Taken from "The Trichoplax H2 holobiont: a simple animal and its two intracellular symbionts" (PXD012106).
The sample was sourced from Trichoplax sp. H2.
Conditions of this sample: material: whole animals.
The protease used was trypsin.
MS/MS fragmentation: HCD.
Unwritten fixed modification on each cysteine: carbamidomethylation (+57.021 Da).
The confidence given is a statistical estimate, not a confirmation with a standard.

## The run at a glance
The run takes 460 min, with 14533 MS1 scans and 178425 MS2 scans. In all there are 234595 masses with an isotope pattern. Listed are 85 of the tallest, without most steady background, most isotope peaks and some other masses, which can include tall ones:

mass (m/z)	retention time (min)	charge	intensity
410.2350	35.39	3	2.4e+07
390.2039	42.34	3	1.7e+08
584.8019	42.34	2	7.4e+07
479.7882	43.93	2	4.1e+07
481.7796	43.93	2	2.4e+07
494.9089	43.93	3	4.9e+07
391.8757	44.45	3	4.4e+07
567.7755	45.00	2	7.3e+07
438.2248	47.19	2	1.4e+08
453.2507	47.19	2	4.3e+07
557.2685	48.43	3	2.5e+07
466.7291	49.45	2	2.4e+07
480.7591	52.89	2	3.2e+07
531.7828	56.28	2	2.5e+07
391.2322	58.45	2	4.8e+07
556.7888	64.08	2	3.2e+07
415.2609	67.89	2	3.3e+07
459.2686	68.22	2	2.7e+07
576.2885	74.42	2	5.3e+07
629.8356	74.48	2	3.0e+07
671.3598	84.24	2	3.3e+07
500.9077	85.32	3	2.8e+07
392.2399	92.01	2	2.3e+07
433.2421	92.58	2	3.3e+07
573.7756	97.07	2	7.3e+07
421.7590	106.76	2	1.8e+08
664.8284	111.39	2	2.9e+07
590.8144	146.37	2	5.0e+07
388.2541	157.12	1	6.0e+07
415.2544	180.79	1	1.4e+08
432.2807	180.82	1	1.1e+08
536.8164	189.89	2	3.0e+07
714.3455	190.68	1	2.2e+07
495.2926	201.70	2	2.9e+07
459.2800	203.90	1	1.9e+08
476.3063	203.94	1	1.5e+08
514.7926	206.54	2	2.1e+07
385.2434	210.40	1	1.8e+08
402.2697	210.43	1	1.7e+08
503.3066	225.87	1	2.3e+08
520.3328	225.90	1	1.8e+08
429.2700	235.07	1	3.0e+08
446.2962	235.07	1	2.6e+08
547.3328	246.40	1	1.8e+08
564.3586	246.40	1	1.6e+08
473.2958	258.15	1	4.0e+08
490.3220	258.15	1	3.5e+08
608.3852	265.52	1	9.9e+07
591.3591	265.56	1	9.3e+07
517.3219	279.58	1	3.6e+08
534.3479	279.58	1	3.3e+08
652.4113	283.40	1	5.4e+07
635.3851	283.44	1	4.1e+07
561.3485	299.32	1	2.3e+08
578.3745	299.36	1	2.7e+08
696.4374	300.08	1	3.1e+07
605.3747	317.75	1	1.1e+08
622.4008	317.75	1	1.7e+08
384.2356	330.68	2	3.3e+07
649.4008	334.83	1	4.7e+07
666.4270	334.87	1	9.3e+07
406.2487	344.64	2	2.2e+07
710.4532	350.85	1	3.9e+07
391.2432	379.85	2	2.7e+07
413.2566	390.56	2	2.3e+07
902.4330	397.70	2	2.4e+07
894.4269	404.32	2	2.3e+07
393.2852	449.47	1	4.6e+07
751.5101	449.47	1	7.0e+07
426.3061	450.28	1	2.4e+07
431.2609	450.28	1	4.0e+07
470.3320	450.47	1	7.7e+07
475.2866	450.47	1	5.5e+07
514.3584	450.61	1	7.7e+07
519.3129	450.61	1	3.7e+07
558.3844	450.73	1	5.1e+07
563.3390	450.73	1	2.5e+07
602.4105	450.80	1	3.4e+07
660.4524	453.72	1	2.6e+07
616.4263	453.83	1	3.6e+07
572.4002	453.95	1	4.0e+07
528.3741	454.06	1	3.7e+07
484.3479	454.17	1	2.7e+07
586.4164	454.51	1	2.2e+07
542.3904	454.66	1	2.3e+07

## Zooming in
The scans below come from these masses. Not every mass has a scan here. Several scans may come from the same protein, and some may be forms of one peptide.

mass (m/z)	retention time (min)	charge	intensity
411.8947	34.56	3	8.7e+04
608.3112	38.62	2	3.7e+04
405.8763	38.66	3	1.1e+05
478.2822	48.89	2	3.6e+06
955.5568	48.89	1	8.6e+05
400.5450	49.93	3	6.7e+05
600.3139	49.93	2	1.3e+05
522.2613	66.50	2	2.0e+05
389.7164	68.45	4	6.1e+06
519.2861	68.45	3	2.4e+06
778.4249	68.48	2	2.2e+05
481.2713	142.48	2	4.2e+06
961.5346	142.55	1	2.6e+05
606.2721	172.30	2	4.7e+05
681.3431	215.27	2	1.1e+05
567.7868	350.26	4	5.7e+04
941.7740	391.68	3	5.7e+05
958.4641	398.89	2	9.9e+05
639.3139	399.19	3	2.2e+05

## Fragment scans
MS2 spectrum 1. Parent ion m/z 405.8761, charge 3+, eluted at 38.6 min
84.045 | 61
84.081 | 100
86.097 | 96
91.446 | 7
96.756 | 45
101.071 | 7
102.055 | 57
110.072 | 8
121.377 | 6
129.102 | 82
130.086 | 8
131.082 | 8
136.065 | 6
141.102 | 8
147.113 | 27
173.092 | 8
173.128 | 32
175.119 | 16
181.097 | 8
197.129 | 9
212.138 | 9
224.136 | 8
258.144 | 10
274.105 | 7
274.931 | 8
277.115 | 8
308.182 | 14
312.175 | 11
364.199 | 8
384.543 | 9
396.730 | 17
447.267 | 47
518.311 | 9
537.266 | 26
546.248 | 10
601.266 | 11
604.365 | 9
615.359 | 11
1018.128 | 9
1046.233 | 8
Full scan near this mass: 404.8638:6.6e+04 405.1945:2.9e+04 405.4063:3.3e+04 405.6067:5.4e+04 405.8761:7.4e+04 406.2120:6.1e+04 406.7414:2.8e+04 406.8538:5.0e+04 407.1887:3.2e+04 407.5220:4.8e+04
Peptide call: M[+15.9949]PINEPASGKR
Conf.: fairly confident
Lower-ranked matches: -
Assigned peaks: 84.045: E-H2O immonium, 84.081: K-NH3 immonium, 86.097: L/I immonium, 102.055: E immonium, 175.119: y1, 181.097: b2-CH4SO, 224.136: y4^2+, 308.182: y6^2+, 384.543: prec-CH4SO^3+, 447.267: y4, 518.311: y5, 537.266: b5-CH4SO, 601.266: b5, 615.359: y6

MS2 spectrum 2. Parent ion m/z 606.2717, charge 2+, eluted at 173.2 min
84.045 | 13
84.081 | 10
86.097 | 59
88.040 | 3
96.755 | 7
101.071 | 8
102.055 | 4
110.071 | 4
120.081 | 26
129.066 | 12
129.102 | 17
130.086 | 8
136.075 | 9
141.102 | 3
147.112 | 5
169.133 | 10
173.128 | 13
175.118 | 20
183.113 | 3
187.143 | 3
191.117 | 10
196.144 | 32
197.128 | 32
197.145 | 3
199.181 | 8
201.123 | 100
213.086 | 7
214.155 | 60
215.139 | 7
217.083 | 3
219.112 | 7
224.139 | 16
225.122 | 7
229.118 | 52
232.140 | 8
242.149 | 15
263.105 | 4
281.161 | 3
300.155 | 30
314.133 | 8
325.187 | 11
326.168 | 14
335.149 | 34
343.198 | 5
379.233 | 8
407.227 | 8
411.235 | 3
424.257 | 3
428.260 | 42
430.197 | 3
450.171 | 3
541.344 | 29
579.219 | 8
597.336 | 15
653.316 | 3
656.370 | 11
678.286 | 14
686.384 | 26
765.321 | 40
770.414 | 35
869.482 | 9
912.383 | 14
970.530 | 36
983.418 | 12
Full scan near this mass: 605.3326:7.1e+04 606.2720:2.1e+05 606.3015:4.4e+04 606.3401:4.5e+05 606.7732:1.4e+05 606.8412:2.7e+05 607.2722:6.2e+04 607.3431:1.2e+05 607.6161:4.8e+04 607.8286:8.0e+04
Peptide call: DIAFSVEDCR
Conf.: confident
Lower-ranked matches: -
Assigned peaks: 84.045: E-H2O immonium, 86.097: L/I immonium, 88.040: a1, 102.055: E immonium, 120.081: F immonium, 175.118: y1, 191.117: int AF-CO, 201.123: a2, 219.112: int AF, 229.118: b2, 300.155: b3, 335.149: y2, 450.171: y3, 579.219: y4, 678.286: y5, 765.321: y6, 912.383: y7, 983.418: y8

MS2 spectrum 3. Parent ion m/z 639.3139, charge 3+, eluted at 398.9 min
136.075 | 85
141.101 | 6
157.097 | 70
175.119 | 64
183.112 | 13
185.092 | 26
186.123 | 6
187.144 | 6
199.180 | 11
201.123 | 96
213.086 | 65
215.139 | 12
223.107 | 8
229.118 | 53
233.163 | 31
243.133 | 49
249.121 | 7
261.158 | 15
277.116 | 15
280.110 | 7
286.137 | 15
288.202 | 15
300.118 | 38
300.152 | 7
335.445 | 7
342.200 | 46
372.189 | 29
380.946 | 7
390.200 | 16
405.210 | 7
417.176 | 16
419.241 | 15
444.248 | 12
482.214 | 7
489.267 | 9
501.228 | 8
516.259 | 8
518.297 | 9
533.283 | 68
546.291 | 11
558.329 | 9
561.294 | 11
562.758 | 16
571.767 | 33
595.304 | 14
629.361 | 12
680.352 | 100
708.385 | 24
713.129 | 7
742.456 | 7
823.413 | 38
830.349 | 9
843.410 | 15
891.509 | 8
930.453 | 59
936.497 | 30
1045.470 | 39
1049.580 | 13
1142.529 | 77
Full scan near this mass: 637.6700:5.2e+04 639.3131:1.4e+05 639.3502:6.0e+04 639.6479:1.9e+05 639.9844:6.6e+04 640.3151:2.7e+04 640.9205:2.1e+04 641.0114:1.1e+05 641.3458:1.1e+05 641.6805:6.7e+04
Peptide call: GVEFLEVPDSYFNMLR
Conf.: confident
Lower-ranked matches: -
Assigned peaks: 136.075: Y immonium, 157.097: b2, 175.119: y1, 185.092: int PD-CO, 201.123: int VE-CO, 213.086: int PD, 215.139: int LE-CO, 229.118: int VE, 233.163: int FL-CO, 243.133: int LE, 249.121: int EF-CO, 261.158: int FL, 277.116: int EF, 286.137: b3, 288.202: y2, 300.118: int PDS, 342.200: int LEV, 372.189: int EFL-H2O, 390.200: int EFL, 419.241: y3, 489.267: int VEFL, 516.259: y4-NH3, 518.297: a5, 533.283: y4, 546.291: b5, 562.758: y9-H2O^2+, 571.767: y9^2+, 680.352: y5, 843.410: y6, 930.453: y7, 1045.470: y8, 1142.529: y9

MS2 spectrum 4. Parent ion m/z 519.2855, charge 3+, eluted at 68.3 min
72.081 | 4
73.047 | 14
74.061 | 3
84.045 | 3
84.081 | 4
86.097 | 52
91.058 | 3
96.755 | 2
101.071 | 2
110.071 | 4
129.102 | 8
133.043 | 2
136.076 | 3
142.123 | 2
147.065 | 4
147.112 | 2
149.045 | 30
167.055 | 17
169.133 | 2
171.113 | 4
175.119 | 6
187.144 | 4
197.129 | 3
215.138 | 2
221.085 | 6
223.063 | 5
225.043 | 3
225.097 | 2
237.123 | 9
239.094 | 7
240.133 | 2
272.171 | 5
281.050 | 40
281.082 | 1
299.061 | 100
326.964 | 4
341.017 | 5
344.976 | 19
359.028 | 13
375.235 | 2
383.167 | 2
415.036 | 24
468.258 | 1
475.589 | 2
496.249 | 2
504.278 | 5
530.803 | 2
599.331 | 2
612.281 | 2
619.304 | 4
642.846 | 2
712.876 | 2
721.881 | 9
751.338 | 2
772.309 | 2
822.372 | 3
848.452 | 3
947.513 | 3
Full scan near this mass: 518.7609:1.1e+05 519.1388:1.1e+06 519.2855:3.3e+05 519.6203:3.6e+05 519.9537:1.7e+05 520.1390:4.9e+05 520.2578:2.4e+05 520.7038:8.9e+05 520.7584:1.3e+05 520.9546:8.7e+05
Peptide call: IGTSHLVTKDESIR
Conf.: confident
Lower-ranked matches: -
Assigned peaks: 72.081: V immonium, 74.061: T immonium, 84.045: E-H2O immonium, 84.081: K-NH3 immonium, 86.097: L/I immonium, 110.071: H immonium, 171.113: b2, 175.119: y1, 375.235: y3, 383.167: int GTSH, 468.258: a5, 496.249: b5, 504.278: y4, 530.803: y9^2+, 599.331: y10^2+, 619.304: y5, 642.846: y11^2+, 712.876: y13-H2O^2+, 721.881: y13^2+, 848.452: y7, 947.513: y8

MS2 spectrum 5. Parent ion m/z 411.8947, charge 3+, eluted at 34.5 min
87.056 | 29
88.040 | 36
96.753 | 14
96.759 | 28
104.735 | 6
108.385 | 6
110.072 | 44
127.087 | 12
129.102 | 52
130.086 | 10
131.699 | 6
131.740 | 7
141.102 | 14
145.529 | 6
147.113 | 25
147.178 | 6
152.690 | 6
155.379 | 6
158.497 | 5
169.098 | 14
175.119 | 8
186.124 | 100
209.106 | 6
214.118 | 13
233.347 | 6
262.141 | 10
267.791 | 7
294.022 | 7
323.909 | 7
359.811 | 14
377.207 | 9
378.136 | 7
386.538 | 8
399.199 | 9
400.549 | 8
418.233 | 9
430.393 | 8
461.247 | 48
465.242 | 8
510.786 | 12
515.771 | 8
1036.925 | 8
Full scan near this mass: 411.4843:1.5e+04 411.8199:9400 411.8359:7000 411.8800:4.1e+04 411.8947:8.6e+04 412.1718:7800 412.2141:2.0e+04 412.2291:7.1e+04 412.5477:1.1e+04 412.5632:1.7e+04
Peptide call: NVVSHAVKHDK
Conf.: fairly confident
Lower-ranked matches: -
Assigned peaks: 87.056: a1, 88.040: D immonium, 110.072: H immonium, 129.102: y1-H2O, 130.086: y1-NH3, 147.113: y1, 186.124: a2, 214.118: b2, 262.141: y2, 399.199: y3, 461.247: y8^2+, 510.786: y9^2+

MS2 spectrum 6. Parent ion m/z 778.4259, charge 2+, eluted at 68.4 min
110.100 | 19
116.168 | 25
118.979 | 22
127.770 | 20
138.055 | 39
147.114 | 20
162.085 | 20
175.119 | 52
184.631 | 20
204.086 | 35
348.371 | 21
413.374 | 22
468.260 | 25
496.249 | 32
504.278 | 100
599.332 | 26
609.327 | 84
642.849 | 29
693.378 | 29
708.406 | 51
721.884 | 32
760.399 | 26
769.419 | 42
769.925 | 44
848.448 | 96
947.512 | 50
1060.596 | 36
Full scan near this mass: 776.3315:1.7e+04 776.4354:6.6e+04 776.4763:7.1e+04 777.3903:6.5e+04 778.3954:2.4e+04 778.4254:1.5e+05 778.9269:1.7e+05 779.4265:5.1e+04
Same neutral mass as scan 4, in a different charge state and at about the same time. Shared peaks include that scan's b5, y1, y4, y7, y8, y10^2+, y11^2+ and y13^2+.
Peptide call: IGTSHLVTKDESIR
Conf.: confident
Lower-ranked matches: -
Assigned peaks: 175.119: y1, 468.260: a5, 496.249: b5, 504.278: y4, 599.332: y10^2+, 609.327: b6, 642.849: y11^2+, 693.378: y12^2+, 708.406: b7, 721.884: y13^2+, 769.419: prec-H2O^2+, 769.925: prec-H2O^2+ isotope, 848.448: y7, 947.512: y8, 1060.596: y9

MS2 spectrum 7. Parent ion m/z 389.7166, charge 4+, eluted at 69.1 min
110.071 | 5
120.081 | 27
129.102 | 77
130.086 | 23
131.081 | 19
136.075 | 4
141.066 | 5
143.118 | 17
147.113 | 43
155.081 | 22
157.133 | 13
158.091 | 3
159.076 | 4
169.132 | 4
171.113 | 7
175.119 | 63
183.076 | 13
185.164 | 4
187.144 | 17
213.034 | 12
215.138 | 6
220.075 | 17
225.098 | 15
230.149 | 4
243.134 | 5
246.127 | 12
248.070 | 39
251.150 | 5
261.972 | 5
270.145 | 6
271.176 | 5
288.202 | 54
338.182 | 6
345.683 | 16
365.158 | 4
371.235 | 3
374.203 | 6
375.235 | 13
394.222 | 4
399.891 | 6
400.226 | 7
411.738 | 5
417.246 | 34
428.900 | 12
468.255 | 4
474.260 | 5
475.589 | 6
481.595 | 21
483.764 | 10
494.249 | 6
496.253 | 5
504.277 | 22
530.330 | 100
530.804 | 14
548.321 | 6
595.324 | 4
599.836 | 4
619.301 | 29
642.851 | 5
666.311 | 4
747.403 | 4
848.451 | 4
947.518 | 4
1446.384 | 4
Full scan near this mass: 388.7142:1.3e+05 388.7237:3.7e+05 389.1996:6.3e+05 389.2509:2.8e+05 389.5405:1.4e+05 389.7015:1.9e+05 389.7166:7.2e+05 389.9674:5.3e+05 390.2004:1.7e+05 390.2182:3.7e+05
Same neutral mass as scan 6, at another charge. The peaks in common include that scan's b5, y1, y4, y7, y8 and y11^2+.
Peptide call: IGTSHLVTKDESIR
Conf.: confident
Lower-ranked matches: -
Assigned peaks: 110.071: H immonium, 143.118: a2, 158.091: y1-NH3, 171.113: b2, 175.119: y1, 271.176: y2-NH3, 288.202: y2, 338.182: int SHL, 374.203: y6^2+, 375.235: y3, 399.891: y10^3+, 400.226: y10^3+ isotope, 428.900: y11^3+, 468.255: a5, 474.260: y8^2+, 481.595: y13^3+, 496.253: b5, 504.277: y4, 530.804: y9^2+, 619.301: y5, 642.851: y11^2+, 747.403: y6, 848.451: y7, 947.518: y8

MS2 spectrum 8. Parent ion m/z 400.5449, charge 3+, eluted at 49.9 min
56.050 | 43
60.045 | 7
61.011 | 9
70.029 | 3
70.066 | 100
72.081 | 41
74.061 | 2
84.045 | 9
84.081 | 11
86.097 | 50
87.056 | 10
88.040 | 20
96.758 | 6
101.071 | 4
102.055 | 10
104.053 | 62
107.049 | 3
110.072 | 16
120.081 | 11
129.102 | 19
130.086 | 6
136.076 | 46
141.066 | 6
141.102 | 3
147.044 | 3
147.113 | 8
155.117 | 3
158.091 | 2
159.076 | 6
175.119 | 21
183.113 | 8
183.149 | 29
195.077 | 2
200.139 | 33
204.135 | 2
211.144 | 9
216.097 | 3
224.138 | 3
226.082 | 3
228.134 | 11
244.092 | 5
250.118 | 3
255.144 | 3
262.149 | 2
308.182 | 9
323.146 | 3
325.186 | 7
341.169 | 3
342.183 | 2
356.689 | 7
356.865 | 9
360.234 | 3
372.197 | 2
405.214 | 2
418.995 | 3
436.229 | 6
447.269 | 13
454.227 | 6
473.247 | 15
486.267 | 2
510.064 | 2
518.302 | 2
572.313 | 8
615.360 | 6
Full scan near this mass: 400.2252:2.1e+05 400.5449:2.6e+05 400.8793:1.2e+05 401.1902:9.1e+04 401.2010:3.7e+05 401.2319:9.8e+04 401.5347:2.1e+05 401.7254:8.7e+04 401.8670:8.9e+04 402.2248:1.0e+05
Relative to scan 1, this peptide measures about 15.99 Da lighter. The peaks in common include that scan's y1, y4, y4^2+, y5, y6 and y6^2+.
Peptide call: MPINEPASGKR
Conf.: confident
Lower-ranked matches: -
Assigned peaks: 60.045: S immonium, 70.066: P immonium, 84.045: E-H2O immonium, 84.081: K-NH3 immonium, 86.097: L/I immonium, 87.056: N immonium, 102.055: E immonium, 104.053: M immonium, 158.091: y1-NH3, 175.119: y1, 216.097: int ASG, 224.138: y4^2+, 308.182: y6^2+, 325.186: int PIN, 342.183: b3, 356.865: y10^3+, 360.234: y3, 447.269: y4, 454.227: int PINE, 486.267: y9^2+, 518.302: y5, 615.360: y6

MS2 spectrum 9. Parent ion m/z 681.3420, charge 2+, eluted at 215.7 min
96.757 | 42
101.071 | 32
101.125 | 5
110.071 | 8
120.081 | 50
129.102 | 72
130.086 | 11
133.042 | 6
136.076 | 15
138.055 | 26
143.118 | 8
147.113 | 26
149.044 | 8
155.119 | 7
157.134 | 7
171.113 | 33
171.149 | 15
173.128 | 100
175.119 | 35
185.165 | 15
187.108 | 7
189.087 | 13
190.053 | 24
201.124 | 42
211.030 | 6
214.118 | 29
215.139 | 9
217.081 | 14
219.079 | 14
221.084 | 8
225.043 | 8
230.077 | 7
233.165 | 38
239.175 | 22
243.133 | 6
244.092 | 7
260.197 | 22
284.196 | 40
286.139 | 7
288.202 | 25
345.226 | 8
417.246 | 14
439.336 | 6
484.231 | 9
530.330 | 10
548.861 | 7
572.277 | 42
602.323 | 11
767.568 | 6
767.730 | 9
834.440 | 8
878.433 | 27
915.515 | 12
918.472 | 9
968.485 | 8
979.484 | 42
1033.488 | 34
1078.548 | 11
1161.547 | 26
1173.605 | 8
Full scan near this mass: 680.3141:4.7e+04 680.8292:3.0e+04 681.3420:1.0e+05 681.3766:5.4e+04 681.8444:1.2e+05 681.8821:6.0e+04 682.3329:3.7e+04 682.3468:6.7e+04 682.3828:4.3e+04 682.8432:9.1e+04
Peptide call: SIQDCDLLEIR
Conf.: confident
Lower-ranked matches: -
Assigned peaks: 101.071: Q immonium, 133.042: C(cam) immonium, 173.128: a2, 175.119: y1, 201.124: b2, 288.202: y2, 417.246: y3, 530.330: y4, 572.277: y9-H2O^2+, 918.472: y7, 1033.488: y8, 1161.547: y9

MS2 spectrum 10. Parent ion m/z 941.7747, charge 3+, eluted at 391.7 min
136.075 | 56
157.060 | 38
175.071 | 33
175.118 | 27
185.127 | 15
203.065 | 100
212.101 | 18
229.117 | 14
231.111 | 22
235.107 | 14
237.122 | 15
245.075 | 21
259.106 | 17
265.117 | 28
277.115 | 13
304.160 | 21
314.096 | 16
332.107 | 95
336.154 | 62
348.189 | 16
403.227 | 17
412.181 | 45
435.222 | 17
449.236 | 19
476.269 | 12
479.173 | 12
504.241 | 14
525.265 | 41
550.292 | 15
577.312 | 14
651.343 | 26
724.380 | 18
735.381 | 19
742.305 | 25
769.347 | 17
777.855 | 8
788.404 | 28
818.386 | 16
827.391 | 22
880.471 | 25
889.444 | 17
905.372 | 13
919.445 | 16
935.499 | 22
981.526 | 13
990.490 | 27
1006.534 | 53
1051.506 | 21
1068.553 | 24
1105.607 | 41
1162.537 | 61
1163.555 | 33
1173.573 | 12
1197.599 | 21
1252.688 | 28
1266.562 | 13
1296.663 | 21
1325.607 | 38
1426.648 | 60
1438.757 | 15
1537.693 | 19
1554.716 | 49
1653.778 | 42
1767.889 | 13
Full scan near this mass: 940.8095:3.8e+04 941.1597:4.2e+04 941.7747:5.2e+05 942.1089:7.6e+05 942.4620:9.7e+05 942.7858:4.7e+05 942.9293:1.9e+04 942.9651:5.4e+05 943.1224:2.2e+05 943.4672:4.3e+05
Peptide call: SDEFGSVTYAIVQTYGDTTHTFVER
Conf.: confident
Lower-ranked matches: -
Assigned peaks: 136.075: Y immonium, 175.071: a2, 175.118: y1, 185.127: int AI, 203.065: b2, 229.117: int VE, 235.107: int YA, 237.122: int TY-CO, 245.075: int DE, 259.106: int EF-H2O, 265.117: int TY, 277.115: int EF, 304.160: y2, 314.096: b3-H2O, 332.107: b3, 336.154: int TYA, 348.189: int YAI, 403.227: y3, 435.222: int VTYA, 449.236: int TYAI, 479.173: b4, 550.292: y4, 651.343: y5, 769.347: y13-NH3^2+, 777.855: y13^2+, 788.404: y6, 818.386: y14-H2O^2+, 827.391: y14^2+, 889.444: y7, 919.445: y16^2+, 990.490: y8, 1051.506: y18^2+, 1162.537: y10, 1325.607: y11, 1426.648: y12, 1537.693: y13-NH3, 1554.716: y13, 1653.778: y14

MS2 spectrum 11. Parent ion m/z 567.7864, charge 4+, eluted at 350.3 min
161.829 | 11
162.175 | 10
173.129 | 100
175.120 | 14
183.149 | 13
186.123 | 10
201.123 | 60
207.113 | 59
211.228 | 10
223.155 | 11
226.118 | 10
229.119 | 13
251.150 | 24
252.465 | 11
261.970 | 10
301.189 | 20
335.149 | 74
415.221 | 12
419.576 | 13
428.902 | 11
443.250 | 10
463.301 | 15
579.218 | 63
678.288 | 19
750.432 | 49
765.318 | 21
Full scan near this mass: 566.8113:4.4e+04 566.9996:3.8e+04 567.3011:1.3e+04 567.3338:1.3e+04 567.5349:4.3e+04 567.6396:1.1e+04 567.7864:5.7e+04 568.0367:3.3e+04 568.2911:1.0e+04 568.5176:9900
Peptide call: HLVIHGDGVKDIAFSVEDCR isolated at M+1
Conf.: fairly confident
Lower-ranked matches: -
Assigned peaks: 175.120: y1, 223.155: a2, 251.150: b2, 335.149: y2, 415.221: b8^2+, 428.902: b12^3+, 463.301: b4, 579.218: y4, 678.288: y5, 765.318: y6

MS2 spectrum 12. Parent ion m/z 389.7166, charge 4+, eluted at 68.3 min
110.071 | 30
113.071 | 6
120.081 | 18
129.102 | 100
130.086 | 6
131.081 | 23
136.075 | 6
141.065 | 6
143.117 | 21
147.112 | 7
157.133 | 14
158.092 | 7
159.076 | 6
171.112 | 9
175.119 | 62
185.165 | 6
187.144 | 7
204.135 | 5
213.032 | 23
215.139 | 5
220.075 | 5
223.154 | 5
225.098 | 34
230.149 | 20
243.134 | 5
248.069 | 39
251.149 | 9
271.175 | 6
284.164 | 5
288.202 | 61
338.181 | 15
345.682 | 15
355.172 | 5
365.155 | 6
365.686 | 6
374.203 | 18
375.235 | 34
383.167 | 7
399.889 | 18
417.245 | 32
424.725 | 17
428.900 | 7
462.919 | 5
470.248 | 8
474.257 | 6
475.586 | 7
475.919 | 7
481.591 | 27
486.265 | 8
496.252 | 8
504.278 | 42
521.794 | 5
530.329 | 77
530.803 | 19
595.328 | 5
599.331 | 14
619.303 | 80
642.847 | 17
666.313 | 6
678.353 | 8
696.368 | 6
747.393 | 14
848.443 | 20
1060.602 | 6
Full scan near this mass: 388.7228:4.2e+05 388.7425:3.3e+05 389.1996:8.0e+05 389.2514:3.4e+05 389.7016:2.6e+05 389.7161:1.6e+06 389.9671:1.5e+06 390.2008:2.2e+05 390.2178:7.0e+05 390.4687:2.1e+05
Same precursor as scan 7. Shared peaks include scan 7's y6^2+, y7, y8^2+, y9^2+, y10^3+, y11^2+, y11^3+ and y13^3+.
Peptide call: IGTSHLVTKDESIR
Conf.: confident
Lower-ranked matches: -
Assigned peaks: 110.071: H immonium, 131.081: int GT-CO, 141.065: int GT-H2O, 143.117: a2, 158.092: y1-NH3, 159.076: int GT, 171.112: b2, 175.119: y1, 223.154: int HL-CO, 225.098: int SH, 230.149: int TK, 251.149: int HL, 271.175: y2-NH3, 288.202: y2, 338.181: int SHL, 365.686: y6-NH3^2+, 374.203: y6^2+, 375.235: y3, 383.167: int GTSH, 399.889: y10^3+, 424.725: y7^2+, 428.900: y11^3+, 474.257: y8^2+, 481.591: y13^3+, 486.265: y4-H2O, 496.252: b5, 504.278: y4, 521.794: y9-H2O^2+, 530.803: y9^2+, 599.331: y10^2+, 619.303: y5, 642.847: y11^2+, 747.393: y6, 848.443: y7, 1060.602: y9

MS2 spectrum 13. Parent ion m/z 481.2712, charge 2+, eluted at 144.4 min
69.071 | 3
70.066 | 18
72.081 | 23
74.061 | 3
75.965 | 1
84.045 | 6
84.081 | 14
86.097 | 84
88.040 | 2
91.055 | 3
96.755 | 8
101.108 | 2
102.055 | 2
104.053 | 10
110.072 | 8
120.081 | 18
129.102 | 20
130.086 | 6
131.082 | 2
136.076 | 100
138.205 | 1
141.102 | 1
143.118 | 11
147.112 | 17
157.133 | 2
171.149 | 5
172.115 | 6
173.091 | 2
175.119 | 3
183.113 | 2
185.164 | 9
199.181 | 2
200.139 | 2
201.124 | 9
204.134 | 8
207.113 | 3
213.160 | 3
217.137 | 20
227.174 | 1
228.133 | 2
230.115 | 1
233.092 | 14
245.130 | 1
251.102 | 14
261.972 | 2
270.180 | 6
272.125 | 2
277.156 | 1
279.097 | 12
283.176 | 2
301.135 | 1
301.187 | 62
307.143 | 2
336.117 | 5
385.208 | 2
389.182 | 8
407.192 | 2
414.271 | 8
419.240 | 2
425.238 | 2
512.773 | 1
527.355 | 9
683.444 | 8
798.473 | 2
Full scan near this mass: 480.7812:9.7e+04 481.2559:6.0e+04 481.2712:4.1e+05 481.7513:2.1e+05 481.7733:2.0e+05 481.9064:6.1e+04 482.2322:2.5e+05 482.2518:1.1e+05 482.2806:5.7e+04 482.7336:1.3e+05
Peptide call: YDGVILPGK
Conf.: confident
Lower-ranked matches: -
Assigned peaks: 70.066: P immonium, 72.081: V immonium, 84.081: K-NH3 immonium, 86.097: L/I immonium, 88.040: D immonium, 101.108: K immonium, 129.102: y1-H2O, 130.086: y1-NH3, 136.076: Y immonium, 147.112: y1, 185.164: int VI-CO, 199.181: int IL-CO, 204.134: y2, 213.160: int VI, 227.174: int IL, 251.102: a2, 270.180: int GVI, 272.125: int DGV, 279.097: b2, 283.176: y3-H2O, 301.187: y3, 336.117: b3, 385.208: int DGVI, 414.271: y4, 527.355: y5, 683.444: y7, 798.473: y8

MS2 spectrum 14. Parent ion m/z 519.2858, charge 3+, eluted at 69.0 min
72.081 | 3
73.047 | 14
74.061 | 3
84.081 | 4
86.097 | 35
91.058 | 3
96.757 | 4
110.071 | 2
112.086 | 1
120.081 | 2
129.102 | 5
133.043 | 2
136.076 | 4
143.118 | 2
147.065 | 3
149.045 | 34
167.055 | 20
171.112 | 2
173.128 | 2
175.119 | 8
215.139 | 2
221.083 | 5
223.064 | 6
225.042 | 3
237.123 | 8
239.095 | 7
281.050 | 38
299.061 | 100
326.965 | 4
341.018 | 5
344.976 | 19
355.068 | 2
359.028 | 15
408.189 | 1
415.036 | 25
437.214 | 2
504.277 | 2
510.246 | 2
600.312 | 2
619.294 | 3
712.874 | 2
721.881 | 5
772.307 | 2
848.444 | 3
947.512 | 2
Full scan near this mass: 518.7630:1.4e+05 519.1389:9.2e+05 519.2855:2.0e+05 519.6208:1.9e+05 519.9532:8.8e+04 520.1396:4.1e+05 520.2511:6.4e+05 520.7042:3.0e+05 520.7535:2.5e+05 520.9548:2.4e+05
The same precursor as scan 4. Recurring here: scan 4's b2, y1, y4, y7, y8 and y13^2+.
Peptide call: IGTSHLVTKDESIR
Conf.: confident
Lower-ranked matches: -
Assigned peaks: 72.081: V immonium, 74.061: T immonium, 84.081: K-NH3 immonium, 86.097: L/I immonium, 110.071: H immonium, 112.086: R-NH3 immonium, 143.118: a2, 171.112: b2, 175.119: y1, 504.277: y4, 712.874: y13-H2O^2+, 721.881: y13^2+, 848.444: y7, 947.512: y8

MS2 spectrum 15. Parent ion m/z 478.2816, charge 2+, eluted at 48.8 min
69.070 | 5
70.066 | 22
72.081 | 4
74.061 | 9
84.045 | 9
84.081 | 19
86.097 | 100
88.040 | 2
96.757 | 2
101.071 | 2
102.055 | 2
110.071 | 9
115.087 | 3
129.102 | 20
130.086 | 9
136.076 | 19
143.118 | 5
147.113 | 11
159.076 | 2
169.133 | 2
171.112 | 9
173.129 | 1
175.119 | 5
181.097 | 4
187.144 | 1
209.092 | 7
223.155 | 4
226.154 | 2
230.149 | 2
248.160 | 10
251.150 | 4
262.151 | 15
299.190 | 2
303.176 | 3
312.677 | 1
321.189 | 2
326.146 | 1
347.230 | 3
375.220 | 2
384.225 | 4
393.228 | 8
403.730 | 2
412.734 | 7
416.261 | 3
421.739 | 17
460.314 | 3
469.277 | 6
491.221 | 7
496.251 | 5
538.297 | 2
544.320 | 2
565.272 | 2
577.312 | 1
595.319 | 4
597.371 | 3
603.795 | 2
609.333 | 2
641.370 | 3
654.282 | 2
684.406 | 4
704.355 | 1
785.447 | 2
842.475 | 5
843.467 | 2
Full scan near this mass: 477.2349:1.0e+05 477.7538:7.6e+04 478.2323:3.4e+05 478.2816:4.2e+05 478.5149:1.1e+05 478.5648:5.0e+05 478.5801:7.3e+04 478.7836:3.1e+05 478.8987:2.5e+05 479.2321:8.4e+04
Relative to scan 4, the neutral mass is about 600.29 Da lighter. The peaks in common include scan 4's b2 and b5. Moved by the same mass, divided by the ion's charge: scan 4's y7 to 248.160 (y2 here), y8 to 347.230 (y3 here), y10^2+ to 299.190 (y5^2+ here), y13^2+ to 421.739 (y8^2+ here).
Peptide call: IGTSHLVTK
Conf.: confident
Lower-ranked matches: -
Assigned peaks: 72.081: V immonium, 74.061: T immonium, 84.081: K-NH3 immonium, 86.097: L/I immonium, 110.071: H immonium, 129.102: y1-H2O, 130.086: y1-NH3, 143.118: a2, 147.113: y1, 159.076: int GT, 171.112: b2, 223.155: int HL-CO, 230.149: y2-H2O, 248.160: y2, 251.150: int HL, 299.190: y5^2+, 326.146: int TSH, 347.230: y3, 384.225: y7-H2O^2+, 393.228: y7^2+, 412.734: y8-H2O^2+, 421.739: y8^2+, 460.314: y4, 469.277: prec-H2O^2+, 496.251: b5, 597.371: y5, 609.333: b6, 684.406: y6, 785.447: y7, 842.475: y8

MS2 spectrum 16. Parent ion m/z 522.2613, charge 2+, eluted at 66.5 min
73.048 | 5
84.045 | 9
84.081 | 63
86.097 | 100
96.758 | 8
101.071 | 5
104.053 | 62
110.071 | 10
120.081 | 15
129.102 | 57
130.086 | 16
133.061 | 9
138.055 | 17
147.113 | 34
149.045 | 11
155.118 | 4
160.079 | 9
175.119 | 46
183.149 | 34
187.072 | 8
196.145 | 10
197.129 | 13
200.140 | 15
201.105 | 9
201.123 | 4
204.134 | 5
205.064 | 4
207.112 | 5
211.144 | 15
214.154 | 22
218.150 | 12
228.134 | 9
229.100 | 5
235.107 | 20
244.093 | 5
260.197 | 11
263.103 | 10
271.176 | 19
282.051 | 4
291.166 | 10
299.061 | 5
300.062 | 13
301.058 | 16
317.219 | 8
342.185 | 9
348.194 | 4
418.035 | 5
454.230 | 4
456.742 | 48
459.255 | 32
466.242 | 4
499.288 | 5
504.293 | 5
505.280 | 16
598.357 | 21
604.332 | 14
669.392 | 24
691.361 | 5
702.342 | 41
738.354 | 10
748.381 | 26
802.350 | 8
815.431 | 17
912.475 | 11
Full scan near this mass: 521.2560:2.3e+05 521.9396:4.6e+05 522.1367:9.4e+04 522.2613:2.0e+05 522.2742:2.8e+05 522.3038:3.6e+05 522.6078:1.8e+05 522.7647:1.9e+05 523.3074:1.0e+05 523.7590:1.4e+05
Relative to scan 8, this peptide measures about 156.10 Da lighter. Shared peaks include scan 8's b3. Moved by the same mass: scan 8's y3 to 204.134 (y2 here), y4 to 291.166 (y3 here), y6 to 459.255 (y5 here).
Peptide call: MPINEPASGK
Conf.: confident
Lower-ranked matches: -
Assigned peaks: 84.045: E-H2O immonium, 84.081: K-NH3 immonium, 86.097: L/I immonium, 104.053: M immonium, 129.102: y1-H2O, 130.086: y1-NH3, 147.113: y1, 201.105: a2, 204.134: y2, 229.100: b2, 291.166: y3, 342.185: b3, 454.230: int PINE, 456.742: y9^2+, 459.255: y5, 702.342: y7, 815.431: y8, 912.475: y9

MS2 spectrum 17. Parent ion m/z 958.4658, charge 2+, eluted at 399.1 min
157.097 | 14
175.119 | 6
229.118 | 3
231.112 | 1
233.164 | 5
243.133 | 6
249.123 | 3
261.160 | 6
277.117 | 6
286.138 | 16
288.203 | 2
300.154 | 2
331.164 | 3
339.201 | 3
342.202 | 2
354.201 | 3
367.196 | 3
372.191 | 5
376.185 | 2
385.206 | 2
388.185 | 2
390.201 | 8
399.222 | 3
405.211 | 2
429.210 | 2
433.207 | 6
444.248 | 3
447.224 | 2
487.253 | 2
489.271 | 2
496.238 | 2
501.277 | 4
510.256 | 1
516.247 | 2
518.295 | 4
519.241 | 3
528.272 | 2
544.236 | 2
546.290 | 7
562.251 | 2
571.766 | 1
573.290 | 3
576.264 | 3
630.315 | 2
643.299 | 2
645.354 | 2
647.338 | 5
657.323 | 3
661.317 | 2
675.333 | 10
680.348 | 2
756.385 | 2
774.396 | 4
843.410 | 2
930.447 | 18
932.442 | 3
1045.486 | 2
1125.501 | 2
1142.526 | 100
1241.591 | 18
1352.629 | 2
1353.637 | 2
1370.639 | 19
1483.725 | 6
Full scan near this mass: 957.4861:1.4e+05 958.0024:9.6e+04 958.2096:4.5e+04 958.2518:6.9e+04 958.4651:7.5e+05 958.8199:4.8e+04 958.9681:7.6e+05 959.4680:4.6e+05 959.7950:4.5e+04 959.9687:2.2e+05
Same neutral mass as scan 3, at another charge and at about the same time. The peaks in common include scan 3's y1, y2, y5, y6, y7, y8, y9 and y9^2+.
Peptide call: GVEFLEVPDSYFNMLR
Conf.: confident
Lower-ranked matches: -
Assigned peaks: 157.097: b2, 175.119: y1, 229.118: int VE, 233.164: int FL-CO, 243.133: int LE, 249.123: int EF-CO, 261.160: int FL, 277.117: int EF, 286.138: b3, 288.203: y2, 342.202: int LEV, 372.191: int EFL-H2O, 376.185: int VEF, 390.201: int EFL, 405.211: a4, 433.207: b4, 489.271: int VEFL, 518.295: a5, 519.241: int EFLE, 546.290: b5, 571.766: y9^2+, 647.338: a6, 657.323: b6-H2O, 675.333: b6, 680.348: y5, 756.385: b7-H2O, 774.396: b7, 843.410: y6, 930.447: y7, 1045.486: y8, 1125.501: y9-NH3, 1142.526: y9, 1241.591: y10, 1352.629: y11-H2O, 1353.637: y11-H2O isotope, 1370.639: y11, 1483.725: y12

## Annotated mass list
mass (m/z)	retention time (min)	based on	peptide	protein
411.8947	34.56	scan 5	NVVSHAVKHDK	4-hydroxyphenylpyruvate dioxygenase (B3SAN2)
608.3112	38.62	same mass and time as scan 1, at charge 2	M[+15.9949]PINEPASGKR	4-hydroxyphenylpyruvate dioxygenase (B3SAN2)
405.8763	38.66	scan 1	M[+15.9949]PINEPASGKR	4-hydroxyphenylpyruvate dioxygenase (B3SAN2)
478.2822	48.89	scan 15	IGTSHLVTK	Ribosomal protein L11 (B3SDH7)
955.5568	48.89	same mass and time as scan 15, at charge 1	IGTSHLVTK	Ribosomal protein L11 (B3SDH7)
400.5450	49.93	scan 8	MPINEPASGKR	4-hydroxyphenylpyruvate dioxygenase (B3SAN2)
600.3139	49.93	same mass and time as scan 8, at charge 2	MPINEPASGKR	4-hydroxyphenylpyruvate dioxygenase (B3SAN2)
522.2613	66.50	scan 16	MPINEPASGK	4-hydroxyphenylpyruvate dioxygenase (B3SAN2)
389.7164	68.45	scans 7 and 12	IGTSHLVTKDESIR	Ribosomal protein L11 (B3SDH7)
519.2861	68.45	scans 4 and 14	IGTSHLVTKDESIR	Ribosomal protein L11 (B3SDH7)
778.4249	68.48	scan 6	IGTSHLVTKDESIR	Ribosomal protein L11 (B3SDH7)
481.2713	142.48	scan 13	YDGVILPGK	Ribosomal protein L11 (B3SDH7)
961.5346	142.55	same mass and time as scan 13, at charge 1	YDGVILPGK	Ribosomal protein L11 (B3SDH7)
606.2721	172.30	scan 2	DIAFSVEDCR	4-hydroxyphenylpyruvate dioxygenase (B3SAN2)
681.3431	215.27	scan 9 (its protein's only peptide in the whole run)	SIQDCDLLEIR	Mitochondrial outer membrane transport complex Sam37/metaxin N-terminal domain-containing protein (B3S8M4) (rests on one peptide)
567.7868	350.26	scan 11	HLVIHGDGVKDIAFSVEDCR isolated at M+1	4-hydroxyphenylpyruvate dioxygenase (B3SAN2)
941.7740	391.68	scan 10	SDEFGSVTYAIVQTYGDTTHTFVER	4-hydroxyphenylpyruvate dioxygenase (B3SAN2)
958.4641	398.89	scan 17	GVEFLEVPDSYFNMLR	4-hydroxyphenylpyruvate dioxygenase (B3SAN2)
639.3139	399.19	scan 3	GVEFLEVPDSYFNMLR	4-hydroxyphenylpyruvate dioxygenase (B3SAN2)

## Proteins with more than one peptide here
- Scans 1, 2, 3, 5, 8, 10, 11, 16 and 17: 7 peptides of 4-hydroxyphenylpyruvate dioxygenase (TRIADDRAFT_64341, B3SAN2, Trichoplax adhaerens). These scans cover residues 77-87, 106-125, 146-170, 259-269 and 306-321 of its 403 residues.
- Scans 4, 6, 7, 12, 13, 14 and 15: 3 peptides of Ribosomal protein L11 (TRIADDRAFT_33922, B3SDH7, Trichoplax adhaerens). These scans cover residues 140-153 and 159-167 of its 169 residues.